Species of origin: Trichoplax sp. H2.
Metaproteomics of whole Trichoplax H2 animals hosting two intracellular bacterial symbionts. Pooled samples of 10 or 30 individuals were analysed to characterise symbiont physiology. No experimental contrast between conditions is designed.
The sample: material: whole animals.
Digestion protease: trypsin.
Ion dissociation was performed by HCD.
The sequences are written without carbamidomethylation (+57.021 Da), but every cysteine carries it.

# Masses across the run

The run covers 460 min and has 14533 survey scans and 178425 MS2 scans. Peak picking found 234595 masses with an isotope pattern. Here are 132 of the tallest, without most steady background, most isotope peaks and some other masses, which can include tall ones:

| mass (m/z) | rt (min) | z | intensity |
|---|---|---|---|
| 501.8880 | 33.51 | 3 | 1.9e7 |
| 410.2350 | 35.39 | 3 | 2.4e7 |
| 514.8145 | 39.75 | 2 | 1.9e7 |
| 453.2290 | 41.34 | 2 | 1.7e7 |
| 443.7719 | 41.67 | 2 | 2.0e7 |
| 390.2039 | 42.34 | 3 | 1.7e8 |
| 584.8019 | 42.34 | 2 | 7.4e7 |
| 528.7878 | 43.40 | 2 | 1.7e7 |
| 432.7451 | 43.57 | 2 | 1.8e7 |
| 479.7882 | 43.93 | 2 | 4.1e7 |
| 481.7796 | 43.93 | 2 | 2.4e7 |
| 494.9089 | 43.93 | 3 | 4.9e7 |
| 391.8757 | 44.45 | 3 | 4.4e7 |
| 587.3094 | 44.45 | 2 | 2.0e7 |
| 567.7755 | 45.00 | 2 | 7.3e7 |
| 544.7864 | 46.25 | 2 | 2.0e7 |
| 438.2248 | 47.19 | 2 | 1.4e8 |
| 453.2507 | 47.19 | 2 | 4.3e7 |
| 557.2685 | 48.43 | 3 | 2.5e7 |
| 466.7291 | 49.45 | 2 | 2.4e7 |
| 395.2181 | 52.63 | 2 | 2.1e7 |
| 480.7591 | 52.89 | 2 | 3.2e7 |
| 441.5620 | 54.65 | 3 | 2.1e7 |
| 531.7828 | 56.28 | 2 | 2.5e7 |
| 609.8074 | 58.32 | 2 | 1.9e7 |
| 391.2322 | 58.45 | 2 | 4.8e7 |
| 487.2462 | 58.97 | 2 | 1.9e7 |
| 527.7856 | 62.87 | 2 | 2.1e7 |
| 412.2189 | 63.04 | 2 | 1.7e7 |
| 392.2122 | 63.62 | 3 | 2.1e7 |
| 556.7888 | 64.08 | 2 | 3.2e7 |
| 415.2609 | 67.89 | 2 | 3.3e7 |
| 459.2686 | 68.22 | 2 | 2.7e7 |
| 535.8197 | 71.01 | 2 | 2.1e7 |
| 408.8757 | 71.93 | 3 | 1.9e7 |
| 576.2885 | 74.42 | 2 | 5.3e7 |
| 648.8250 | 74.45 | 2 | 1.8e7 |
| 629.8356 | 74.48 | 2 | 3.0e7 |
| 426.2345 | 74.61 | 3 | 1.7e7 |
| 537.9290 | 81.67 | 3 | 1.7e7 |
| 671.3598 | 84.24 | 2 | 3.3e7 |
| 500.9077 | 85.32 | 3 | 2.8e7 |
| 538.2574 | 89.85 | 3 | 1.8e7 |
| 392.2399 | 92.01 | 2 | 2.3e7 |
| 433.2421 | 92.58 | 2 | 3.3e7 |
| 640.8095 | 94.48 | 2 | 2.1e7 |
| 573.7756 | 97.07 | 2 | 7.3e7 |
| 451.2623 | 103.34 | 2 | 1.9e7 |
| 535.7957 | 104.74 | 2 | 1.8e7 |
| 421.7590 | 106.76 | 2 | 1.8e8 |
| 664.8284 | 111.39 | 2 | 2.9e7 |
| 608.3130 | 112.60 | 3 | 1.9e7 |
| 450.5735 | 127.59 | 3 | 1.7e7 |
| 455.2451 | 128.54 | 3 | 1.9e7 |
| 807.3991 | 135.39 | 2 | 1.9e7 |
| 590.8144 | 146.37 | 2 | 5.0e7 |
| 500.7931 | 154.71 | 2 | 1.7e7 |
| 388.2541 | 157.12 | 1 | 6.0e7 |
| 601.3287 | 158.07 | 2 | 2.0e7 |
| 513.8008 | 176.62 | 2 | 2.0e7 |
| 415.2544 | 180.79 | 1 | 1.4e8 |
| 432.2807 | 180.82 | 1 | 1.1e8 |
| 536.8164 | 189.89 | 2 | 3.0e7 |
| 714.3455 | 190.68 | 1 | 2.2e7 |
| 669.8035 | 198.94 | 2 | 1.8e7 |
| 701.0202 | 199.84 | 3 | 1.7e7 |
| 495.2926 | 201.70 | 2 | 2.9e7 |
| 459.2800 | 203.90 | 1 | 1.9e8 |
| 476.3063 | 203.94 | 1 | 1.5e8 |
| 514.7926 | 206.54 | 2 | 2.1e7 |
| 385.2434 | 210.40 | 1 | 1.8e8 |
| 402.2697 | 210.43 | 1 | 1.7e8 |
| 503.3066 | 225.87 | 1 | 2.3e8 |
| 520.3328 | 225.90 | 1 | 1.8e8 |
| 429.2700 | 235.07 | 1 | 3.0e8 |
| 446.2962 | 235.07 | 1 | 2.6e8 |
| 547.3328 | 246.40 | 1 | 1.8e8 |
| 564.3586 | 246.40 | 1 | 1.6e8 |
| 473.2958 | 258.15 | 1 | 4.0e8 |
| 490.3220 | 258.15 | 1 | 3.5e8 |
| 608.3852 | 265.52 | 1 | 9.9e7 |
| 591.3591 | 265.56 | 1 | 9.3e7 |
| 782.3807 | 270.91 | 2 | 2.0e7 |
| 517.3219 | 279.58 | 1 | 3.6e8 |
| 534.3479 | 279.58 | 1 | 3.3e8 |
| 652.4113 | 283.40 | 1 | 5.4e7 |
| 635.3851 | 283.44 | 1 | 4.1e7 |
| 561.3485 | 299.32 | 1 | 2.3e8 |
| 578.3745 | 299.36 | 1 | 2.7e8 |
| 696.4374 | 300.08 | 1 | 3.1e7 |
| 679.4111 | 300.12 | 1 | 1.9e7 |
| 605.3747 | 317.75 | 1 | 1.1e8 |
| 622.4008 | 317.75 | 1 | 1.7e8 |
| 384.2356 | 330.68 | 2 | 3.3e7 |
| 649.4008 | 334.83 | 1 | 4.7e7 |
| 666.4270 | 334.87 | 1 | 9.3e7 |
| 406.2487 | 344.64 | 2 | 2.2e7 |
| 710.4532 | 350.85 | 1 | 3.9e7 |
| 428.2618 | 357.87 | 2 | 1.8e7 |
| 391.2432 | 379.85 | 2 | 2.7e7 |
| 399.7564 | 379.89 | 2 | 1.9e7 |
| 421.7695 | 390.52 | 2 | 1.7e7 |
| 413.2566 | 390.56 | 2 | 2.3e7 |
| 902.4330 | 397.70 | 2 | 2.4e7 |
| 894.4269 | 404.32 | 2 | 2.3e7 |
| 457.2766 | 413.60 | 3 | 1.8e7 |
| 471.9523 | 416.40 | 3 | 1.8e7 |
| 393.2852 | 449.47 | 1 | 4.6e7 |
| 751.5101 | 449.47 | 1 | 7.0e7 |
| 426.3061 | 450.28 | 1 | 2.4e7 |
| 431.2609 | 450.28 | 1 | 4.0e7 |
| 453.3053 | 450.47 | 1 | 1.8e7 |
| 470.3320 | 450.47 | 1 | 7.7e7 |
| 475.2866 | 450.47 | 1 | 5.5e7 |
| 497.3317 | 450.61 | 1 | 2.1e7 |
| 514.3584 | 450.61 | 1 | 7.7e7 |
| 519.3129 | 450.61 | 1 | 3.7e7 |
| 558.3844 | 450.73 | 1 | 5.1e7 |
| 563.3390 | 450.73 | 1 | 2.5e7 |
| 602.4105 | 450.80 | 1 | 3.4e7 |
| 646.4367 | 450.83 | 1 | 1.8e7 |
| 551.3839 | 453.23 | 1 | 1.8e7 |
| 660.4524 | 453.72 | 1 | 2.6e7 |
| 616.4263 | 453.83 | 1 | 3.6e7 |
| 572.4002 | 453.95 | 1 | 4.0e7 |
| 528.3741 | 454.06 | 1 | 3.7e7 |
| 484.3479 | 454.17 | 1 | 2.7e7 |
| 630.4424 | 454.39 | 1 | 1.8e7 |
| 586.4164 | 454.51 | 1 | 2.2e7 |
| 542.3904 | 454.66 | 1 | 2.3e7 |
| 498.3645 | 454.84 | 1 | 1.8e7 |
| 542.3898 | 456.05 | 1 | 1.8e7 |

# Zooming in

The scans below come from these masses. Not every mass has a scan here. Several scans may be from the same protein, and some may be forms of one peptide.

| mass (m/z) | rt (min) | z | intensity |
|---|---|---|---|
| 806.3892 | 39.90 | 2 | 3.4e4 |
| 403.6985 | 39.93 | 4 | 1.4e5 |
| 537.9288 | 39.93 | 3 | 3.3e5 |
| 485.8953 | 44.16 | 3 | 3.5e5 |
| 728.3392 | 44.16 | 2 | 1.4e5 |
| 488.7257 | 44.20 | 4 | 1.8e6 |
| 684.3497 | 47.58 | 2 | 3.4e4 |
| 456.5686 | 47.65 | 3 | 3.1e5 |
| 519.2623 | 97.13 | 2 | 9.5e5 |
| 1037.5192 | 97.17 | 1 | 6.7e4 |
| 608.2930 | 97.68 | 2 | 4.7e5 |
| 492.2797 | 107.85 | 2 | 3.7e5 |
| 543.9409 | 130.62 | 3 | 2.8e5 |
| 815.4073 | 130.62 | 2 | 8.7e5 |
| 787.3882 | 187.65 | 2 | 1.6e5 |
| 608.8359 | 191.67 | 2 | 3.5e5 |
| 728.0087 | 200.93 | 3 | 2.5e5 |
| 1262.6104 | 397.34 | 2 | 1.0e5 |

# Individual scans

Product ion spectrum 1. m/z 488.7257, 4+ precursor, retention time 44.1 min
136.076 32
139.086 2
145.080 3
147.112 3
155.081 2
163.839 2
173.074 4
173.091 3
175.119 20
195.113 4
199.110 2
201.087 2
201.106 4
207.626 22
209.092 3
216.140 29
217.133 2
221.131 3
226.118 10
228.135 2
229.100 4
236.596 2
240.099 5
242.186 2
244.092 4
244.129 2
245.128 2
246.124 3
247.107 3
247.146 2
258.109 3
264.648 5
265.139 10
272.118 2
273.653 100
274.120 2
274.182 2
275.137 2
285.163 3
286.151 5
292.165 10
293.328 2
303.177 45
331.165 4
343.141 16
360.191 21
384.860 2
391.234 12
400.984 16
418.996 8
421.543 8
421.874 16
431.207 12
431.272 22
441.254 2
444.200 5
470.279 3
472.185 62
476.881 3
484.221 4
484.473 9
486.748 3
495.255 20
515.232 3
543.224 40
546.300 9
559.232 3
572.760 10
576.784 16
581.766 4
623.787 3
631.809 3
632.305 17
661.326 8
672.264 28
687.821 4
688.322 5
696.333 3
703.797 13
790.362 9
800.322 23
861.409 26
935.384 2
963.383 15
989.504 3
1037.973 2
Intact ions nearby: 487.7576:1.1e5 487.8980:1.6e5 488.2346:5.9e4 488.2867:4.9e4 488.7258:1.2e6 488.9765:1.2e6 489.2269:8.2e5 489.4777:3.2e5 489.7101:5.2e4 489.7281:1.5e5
First choice: no confident match

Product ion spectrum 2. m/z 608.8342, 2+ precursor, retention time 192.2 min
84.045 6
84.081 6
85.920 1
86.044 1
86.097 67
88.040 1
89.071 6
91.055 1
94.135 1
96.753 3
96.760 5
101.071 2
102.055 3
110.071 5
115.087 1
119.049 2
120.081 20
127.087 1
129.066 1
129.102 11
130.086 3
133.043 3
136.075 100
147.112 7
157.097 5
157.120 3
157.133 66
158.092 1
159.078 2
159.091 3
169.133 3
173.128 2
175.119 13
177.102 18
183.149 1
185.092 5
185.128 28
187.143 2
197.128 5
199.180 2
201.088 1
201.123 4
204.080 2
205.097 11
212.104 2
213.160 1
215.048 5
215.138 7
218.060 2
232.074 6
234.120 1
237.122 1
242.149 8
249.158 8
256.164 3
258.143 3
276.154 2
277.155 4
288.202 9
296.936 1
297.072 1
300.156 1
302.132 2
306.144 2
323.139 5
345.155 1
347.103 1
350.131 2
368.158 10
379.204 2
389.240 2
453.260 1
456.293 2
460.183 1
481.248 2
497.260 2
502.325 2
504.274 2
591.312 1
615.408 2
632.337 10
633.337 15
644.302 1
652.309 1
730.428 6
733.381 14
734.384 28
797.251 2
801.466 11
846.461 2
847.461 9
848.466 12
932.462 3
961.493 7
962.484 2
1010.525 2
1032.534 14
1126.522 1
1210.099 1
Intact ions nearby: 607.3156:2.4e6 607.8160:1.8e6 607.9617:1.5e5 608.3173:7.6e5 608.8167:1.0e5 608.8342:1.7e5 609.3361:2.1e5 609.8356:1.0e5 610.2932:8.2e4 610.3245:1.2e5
First choice: AIACADLLIEK
ID confidence: 0.99
From: 26S proteasome regulatory subunit RPN3 (TRIADDRAFT_53909, B3RMD4, Trichoplax adhaerens)
Labelled peaks: 86.10 [immonium L/I] | 157.13 [a2] | 185.13 [b2] | 1032.53 [y9] | 801.47 [y7] | 129.10 [y1-H2O] | 147.11 [y1] | 961.49 [y8] | 730.43 [y6] | 84.08 [immonium K-NH3] | 84.05 [immonium E-H2O] | 102.06 [immonium E] | 258.14 [y2-H2O] | 133.04 [immonium C(cam)] | 130.09 [y1-NH3] | 256.16 [b3] | 389.24 [y3] | 481.25 [y8²⁺] | 276.15 [y2] | 502.33 [y4] | 615.41 [y5] | 88.04 [immonium D] | 347.10 [int. CAD] | 460.18 [int. CADL] | 345.16 [int. IAC] | 300.16 [int. ADL]
Probable second peptide in the scan: GFYLTGASELR [z=2] - 175.12 [y1] | 205.10 [b2] | 288.20 [y2] | 368.16 [b3] | 504.27 [y4] | 632.34 [y6] | 733.38 [y7] | 846.46 [y8]

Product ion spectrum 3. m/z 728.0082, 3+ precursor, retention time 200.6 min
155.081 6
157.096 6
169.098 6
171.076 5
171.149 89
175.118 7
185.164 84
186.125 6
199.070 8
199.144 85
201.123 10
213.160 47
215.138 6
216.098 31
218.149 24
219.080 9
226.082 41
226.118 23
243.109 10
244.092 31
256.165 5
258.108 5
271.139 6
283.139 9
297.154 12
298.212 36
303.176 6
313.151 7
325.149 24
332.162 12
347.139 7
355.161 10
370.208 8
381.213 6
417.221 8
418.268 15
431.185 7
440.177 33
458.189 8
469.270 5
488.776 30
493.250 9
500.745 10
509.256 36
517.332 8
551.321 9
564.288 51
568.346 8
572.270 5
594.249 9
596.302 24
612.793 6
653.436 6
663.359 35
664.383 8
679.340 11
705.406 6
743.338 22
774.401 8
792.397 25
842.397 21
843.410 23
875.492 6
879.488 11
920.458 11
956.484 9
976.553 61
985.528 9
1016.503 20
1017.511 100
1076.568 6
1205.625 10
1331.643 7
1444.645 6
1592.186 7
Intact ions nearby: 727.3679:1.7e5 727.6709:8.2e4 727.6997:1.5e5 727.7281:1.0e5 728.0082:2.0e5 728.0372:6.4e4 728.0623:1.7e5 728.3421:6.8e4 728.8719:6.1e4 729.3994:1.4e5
First choice: ENVDIYSTN[Deamidated]QPQEVFNQR
ID confidence: 0.55
Next best: ENVDIYSTNQPQEVFNQR as its M+1 isotope (0.20); ENVDIYSTNQ[Deamidated]PQEVFNQR (0.15)
Deamidation and a 13C precursor both add about 1 Da.
From: 26S proteasome regulatory subunit RPN3 (TRIADDRAFT_53909, B3RMD4, Trichoplax adhaerens)
Labelled peaks, assuming the first: 1017.51 [y8] | 564.29 [y4] | 226.08 [b2-H2O] | 509.26 [y8²⁺] | 663.36 [y5] | 440.18 [b4-H2O] | 244.09 [b2] | 216.10 [a2] | 792.40 [y6] | 325.15 [b3-H2O] | 920.46 [y7] | 355.16 [int. PQE] | 500.75 [y8-NH3²⁺] | 417.22 [y3] | 458.19 [b4] | 774.40 [y6-H2O] | 175.12 [y1] | 303.18 [y2]

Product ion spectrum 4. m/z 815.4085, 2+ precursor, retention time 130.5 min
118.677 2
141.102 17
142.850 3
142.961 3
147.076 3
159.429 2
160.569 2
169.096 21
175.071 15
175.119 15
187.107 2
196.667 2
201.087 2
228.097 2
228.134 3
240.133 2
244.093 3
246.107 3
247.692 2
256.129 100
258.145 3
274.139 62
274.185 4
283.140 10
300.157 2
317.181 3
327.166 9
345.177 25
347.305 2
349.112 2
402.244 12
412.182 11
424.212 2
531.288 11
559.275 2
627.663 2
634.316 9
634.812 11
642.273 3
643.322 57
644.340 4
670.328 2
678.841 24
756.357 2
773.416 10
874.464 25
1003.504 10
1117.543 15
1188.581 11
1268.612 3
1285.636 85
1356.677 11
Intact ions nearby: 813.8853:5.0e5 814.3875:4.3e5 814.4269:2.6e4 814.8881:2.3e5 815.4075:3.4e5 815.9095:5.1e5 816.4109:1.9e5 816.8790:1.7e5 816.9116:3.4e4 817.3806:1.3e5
First choice: SSVAPANETELEQVR
ID confidence: 0.99
From: Aquaglyceroporin-3 (TRIADDRAFT_51804, B3RKX8, Trichoplax adhaerens)
Labelled peaks: 256.13 [b3-H2O] | 1285.64 [y11] | 274.14 [b3] | 643.32 [y11²⁺] | 345.18 [b4] | 874.46 [y7] | 678.84 [y12²⁺] | 169.10 [int. AP] | 141.10 [int. AP-CO] | 175.12 [y1] | 1117.54 [y9] | 175.07 [b2] | 402.24 [y3] | 412.18 [int. PANE] | 1356.68 [y12] | 531.29 [y4] | 1188.58 [y10] | 634.81 [y11-NH3²⁺] | 773.42 [y6] | 283.14 [int. PAN] | 1003.50 [y8] | 634.32 [y11-H2O²⁺] | 327.17 [b4-H2O] | 274.19 [y2] | 147.08 [a2] | 258.15 [int. SVA] | 228.13 [int. QV] | 1268.61 [y11-NH3] | 244.09 [int. NE] | 317.18 [a4] | 642.27 [int. PANETE] | 240.13 [int. APA] | 670.33 [y12-NH3²⁺] | 424.21 [b5-H2O] | 756.36 [b8] | 187.11 [int. SV] | 559.28 [y9²⁺]

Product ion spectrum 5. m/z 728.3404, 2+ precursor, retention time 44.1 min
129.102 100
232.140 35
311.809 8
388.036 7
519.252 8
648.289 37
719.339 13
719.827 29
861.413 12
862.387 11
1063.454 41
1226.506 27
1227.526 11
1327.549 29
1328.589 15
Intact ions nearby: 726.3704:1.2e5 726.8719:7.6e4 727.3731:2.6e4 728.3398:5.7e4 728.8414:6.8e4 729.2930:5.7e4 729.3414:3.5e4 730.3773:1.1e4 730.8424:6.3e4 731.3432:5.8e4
First choice: KTYSDNVESAEGR
ID confidence: 0.99
From: 26S proteasome regulatory subunit RPN3 (TRIADDRAFT_53909, B3RMD4, Trichoplax adhaerens)
Labelled peaks: 1063.45 [y10] | 648.29 [y6] | 232.14 [y2] | 719.83 [precursor-NH3²⁺] | 1226.51 [y11] | 719.34 [precursor-H2O²⁺] | 861.41 [y8] | 519.25 [y5]

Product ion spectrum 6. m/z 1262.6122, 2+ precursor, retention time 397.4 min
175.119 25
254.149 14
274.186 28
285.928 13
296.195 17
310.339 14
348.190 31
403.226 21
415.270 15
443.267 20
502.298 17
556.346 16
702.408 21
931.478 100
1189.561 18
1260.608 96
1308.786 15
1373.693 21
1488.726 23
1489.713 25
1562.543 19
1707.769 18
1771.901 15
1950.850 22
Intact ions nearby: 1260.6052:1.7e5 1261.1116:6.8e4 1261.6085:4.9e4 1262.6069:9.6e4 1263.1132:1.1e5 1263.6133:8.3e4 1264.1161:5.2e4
First choice: LLSFLDESMDIAEEGGDTVVEVR
ID confidence: 0.99
From: 26S proteasome regulatory subunit RPN3 (TRIADDRAFT_53909, B3RMD4, Trichoplax adhaerens)
Labelled peaks: 931.48 [y9] | 1260.61 [y12] | 348.19 [int. LSF] | 274.19 [y2] | 175.12 [y1] | 1488.73 [y14] | 1950.85 [y18] | 702.41 [y6] | 403.23 [y3] | 1373.69 [y13] | 443.27 [b4-H2O] | 1707.77 [b16] | 1189.56 [y11] | 296.20 [b3-H2O] | 502.30 [y4] | 556.35 [b5-H2O]

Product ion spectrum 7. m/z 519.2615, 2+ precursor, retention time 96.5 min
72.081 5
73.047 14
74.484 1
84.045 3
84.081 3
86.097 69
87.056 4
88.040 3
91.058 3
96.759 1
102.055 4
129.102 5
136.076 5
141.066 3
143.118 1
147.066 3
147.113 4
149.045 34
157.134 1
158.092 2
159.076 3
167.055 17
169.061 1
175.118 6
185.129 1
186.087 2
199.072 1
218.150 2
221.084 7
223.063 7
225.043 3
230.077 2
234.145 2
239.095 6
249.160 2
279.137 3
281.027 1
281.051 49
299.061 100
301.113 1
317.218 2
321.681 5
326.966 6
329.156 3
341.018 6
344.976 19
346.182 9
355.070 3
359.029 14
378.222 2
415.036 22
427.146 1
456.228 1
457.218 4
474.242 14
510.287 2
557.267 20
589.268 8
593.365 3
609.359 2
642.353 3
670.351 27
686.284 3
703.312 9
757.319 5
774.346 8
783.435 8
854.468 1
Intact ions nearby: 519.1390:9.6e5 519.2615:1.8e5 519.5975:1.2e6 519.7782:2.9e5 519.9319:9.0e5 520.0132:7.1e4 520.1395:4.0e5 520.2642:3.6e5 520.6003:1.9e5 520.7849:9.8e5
First choice: EDAEYIVAK
ID confidence: 0.95
From: 26S proteasome regulatory subunit RPN3 (TRIADDRAFT_53909, B3RMD4, Trichoplax adhaerens)
Labelled peaks: 86.10 [immonium L/I] | 72.08 [immonium V] | 136.08 [immonium Y] | 129.10 [y1-H2O] | 102.06 [a1] | 147.11 [y1] | 88.04 [immonium D] | 593.37 [y5] | 84.08 [immonium K-NH3] | 84.05 [immonium E-H2O] | 218.15 [y2] | 317.22 [y3] | 427.15 [b4-H2O]

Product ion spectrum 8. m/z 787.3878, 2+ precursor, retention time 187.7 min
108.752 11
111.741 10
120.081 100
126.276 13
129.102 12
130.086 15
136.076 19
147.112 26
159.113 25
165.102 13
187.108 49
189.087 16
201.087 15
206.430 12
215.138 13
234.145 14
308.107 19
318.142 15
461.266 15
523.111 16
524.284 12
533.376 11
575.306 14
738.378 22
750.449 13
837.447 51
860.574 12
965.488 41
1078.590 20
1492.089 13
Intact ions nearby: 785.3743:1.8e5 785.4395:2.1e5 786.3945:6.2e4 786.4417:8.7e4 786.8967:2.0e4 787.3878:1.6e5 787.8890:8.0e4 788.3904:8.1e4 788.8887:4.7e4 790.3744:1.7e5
First choice: TSFCLQVYNQSVK
ID confidence: 0.99
From: 26S proteasome regulatory subunit RPN3 (TRIADDRAFT_53909, B3RMD4, Trichoplax adhaerens)
Labelled peaks: 120.08 [immonium F] | 837.45 [y7] | 187.11 [int. SV] | 147.11 [y1] | 159.11 [int. SV-CO] | 738.38 [y6] | 1078.59 [y9] | 308.11 [int. FC] | 136.08 [immonium Y] | 189.09 [b2] | 461.27 [y4] | 318.14 [b3-H2O] | 130.09 [y1-NH3] | 575.31 [y5] | 129.10 [y1-H2O]

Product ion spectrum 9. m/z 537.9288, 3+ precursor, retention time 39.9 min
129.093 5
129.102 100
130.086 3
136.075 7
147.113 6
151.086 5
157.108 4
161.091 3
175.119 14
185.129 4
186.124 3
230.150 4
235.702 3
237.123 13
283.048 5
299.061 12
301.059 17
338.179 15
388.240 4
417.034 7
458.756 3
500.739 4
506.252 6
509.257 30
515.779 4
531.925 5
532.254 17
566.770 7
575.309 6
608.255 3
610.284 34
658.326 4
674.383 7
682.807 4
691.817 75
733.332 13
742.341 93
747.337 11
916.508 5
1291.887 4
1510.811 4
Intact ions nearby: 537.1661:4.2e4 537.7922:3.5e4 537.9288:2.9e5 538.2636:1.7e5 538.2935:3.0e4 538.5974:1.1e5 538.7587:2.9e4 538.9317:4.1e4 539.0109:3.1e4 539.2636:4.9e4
First choice: KTYSDNVESAEGRR
ID confidence: 0.99
From: 26S proteasome regulatory subunit RPN3 (TRIADDRAFT_53909, B3RMD4, Trichoplax adhaerens)
Labelled peaks: 742.34 [y13²⁺] | 691.82 [y12²⁺] | 610.28 [y11²⁺] | 509.26 [y9²⁺] | 532.25 [precursor-NH3³⁺] | 338.18 [y6²⁺] | 175.12 [y1] | 733.33 [y13-H2O²⁺] | 566.77 [y10²⁺] | 136.08 [immonium Y] | 531.93 [precursor-H2O³⁺] | 682.81 [y12-H2O²⁺] | 500.74 [y9-NH3²⁺] | 230.15 [b2] | 658.33 [y6-NH3] | 388.24 [y3] | 157.11 [y1-H2O]

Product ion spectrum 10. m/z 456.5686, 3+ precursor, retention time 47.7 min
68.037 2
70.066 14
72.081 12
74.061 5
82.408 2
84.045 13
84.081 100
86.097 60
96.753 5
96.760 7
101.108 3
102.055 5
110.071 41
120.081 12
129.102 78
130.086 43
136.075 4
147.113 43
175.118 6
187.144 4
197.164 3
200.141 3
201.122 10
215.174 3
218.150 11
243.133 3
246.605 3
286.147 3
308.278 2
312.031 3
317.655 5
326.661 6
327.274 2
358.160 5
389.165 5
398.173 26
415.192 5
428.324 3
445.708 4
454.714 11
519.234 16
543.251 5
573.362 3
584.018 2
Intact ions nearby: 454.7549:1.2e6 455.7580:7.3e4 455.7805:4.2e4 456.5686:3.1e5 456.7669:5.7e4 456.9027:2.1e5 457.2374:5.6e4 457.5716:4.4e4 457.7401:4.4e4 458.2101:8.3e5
First choice: EREQHDLELAK
ID confidence: 0.99
From: 26S proteasome regulatory subunit RPN3 (TRIADDRAFT_53909, B3RMD4, Trichoplax adhaerens)
Labelled peaks: 84.08 [immonium K-NH3] | 129.10 [y1-H2O] | 86.10 [immonium L/I] | 147.11 [y1] | 130.09 [y1-NH3] | 110.07 [immonium H] | 398.17 [b6²⁺] | 519.23 [b8²⁺] | 84.05 [immonium E-H2O] | 218.15 [y2] | 454.71 [b7²⁺] | 201.12 [y2-NH3] | 358.16 [int. DLE] | 74.06 [y1²⁺] | 102.06 [a1] | 415.19 [b3] | 389.17 [b6-H2O²⁺] | 543.25 [b4] | 445.71 [b7-H2O²⁺] | 286.15 [b2] | 573.36 [y5] | 101.11 [immonium K] | 200.14 [y2-H2O] | 243.13 [int. LE]

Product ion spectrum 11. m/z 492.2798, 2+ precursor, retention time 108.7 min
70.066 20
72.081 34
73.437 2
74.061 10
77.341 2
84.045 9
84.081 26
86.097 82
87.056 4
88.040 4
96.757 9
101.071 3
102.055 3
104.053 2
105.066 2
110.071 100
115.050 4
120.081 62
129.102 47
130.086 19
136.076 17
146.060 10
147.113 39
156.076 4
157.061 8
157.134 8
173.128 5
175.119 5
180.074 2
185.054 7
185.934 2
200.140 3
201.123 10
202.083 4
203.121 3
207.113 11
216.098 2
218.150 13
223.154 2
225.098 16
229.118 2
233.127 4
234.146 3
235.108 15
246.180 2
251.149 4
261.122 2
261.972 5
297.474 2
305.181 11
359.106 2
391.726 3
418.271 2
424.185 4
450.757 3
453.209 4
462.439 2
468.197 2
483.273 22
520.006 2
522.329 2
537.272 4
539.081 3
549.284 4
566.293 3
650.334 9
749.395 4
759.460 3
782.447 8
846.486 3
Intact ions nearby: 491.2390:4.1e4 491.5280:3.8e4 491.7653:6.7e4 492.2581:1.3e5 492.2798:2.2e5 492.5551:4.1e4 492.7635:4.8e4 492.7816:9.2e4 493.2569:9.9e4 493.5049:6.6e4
First choice: HSLDLLSAK
ID confidence: 0.99
From: 26S proteasome regulatory subunit RPN3 (TRIADDRAFT_53909, B3RMD4, Trichoplax adhaerens)
Labelled peaks: 110.07 [immonium H] | 86.10 [immonium L/I] | 129.10 [y1-H2O] | 147.11 [y1] | 84.08 [immonium K-NH3] | 483.27 [precursor-H2O²⁺] | 130.09 [y1-NH3] | 225.10 [b2] | 218.15 [y2] | 305.18 [y3] | 201.12 [y2-NH3] | 88.04 [immonium D] | 453.21 [b4] | 759.46 [y7] | 200.14 [y2-H2O] | 566.29 [b5] | 846.49 [y8] | 229.12 [int. LD]

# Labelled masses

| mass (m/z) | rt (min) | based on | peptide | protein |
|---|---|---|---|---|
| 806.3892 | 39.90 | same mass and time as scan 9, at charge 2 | KTYSDNVESAEGRR | 26S proteasome regulatory subunit RPN3 (B3RMD4) |
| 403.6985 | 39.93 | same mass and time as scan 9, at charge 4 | KTYSDNVESAEGRR | 26S proteasome regulatory subunit RPN3 (B3RMD4) |
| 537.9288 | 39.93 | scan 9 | KTYSDNVESAEGRR | 26S proteasome regulatory subunit RPN3 (B3RMD4) |
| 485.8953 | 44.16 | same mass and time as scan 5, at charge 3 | KTYSDNVESAEGR | 26S proteasome regulatory subunit RPN3 (B3RMD4) |
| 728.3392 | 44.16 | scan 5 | KTYSDNVESAEGR | 26S proteasome regulatory subunit RPN3 (B3RMD4) |
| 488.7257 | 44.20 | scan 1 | unlabelled | - |
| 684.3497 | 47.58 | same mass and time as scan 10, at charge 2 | EREQHDLELAK | 26S proteasome regulatory subunit RPN3 (B3RMD4) |
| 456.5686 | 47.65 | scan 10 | EREQHDLELAK | 26S proteasome regulatory subunit RPN3 (B3RMD4) |
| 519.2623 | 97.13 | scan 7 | EDAEYIVAK | 26S proteasome regulatory subunit RPN3 (B3RMD4) |
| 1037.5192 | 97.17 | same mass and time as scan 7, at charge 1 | EDAEYIVAK | 26S proteasome regulatory subunit RPN3 (B3RMD4) |
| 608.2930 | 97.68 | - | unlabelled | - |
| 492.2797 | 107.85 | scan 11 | HSLDLLSAK | 26S proteasome regulatory subunit RPN3 (B3RMD4) |
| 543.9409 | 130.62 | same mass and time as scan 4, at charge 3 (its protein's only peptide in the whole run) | SSVAPANETELEQVR | Aquaglyceroporin-3 (B3RKX8) (rests on one peptide) |
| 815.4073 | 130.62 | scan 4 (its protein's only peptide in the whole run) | SSVAPANETELEQVR | Aquaglyceroporin-3 (B3RKX8) (rests on one peptide) |
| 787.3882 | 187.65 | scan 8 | TSFCLQVYNQSVK | 26S proteasome regulatory subunit RPN3 (B3RMD4) |
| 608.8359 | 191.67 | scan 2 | AIACADLLIEK | 26S proteasome regulatory subunit RPN3 (B3RMD4) |
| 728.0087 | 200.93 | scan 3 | ENVDIYSTN[Deamidated]QPQEVFNQR (uncertain) | 26S proteasome regulatory subunit RPN3 (B3RMD4) |
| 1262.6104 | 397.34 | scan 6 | LLSFLDESMDIAEEGGDTVVEVR | 26S proteasome regulatory subunit RPN3 (B3RMD4) |

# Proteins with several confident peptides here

- Scans 2, 3, 5, 6, 7, 8, 9, 10 and 11: 9 peptides of 26S proteasome regulatory subunit RPN3 (TRIADDRAFT_53909, B3RMD4, Trichoplax adhaerens). These scans cover residues 97-119, 149-159, 166-174, 381-389, 411-441 and 448-472 of its 481 residues.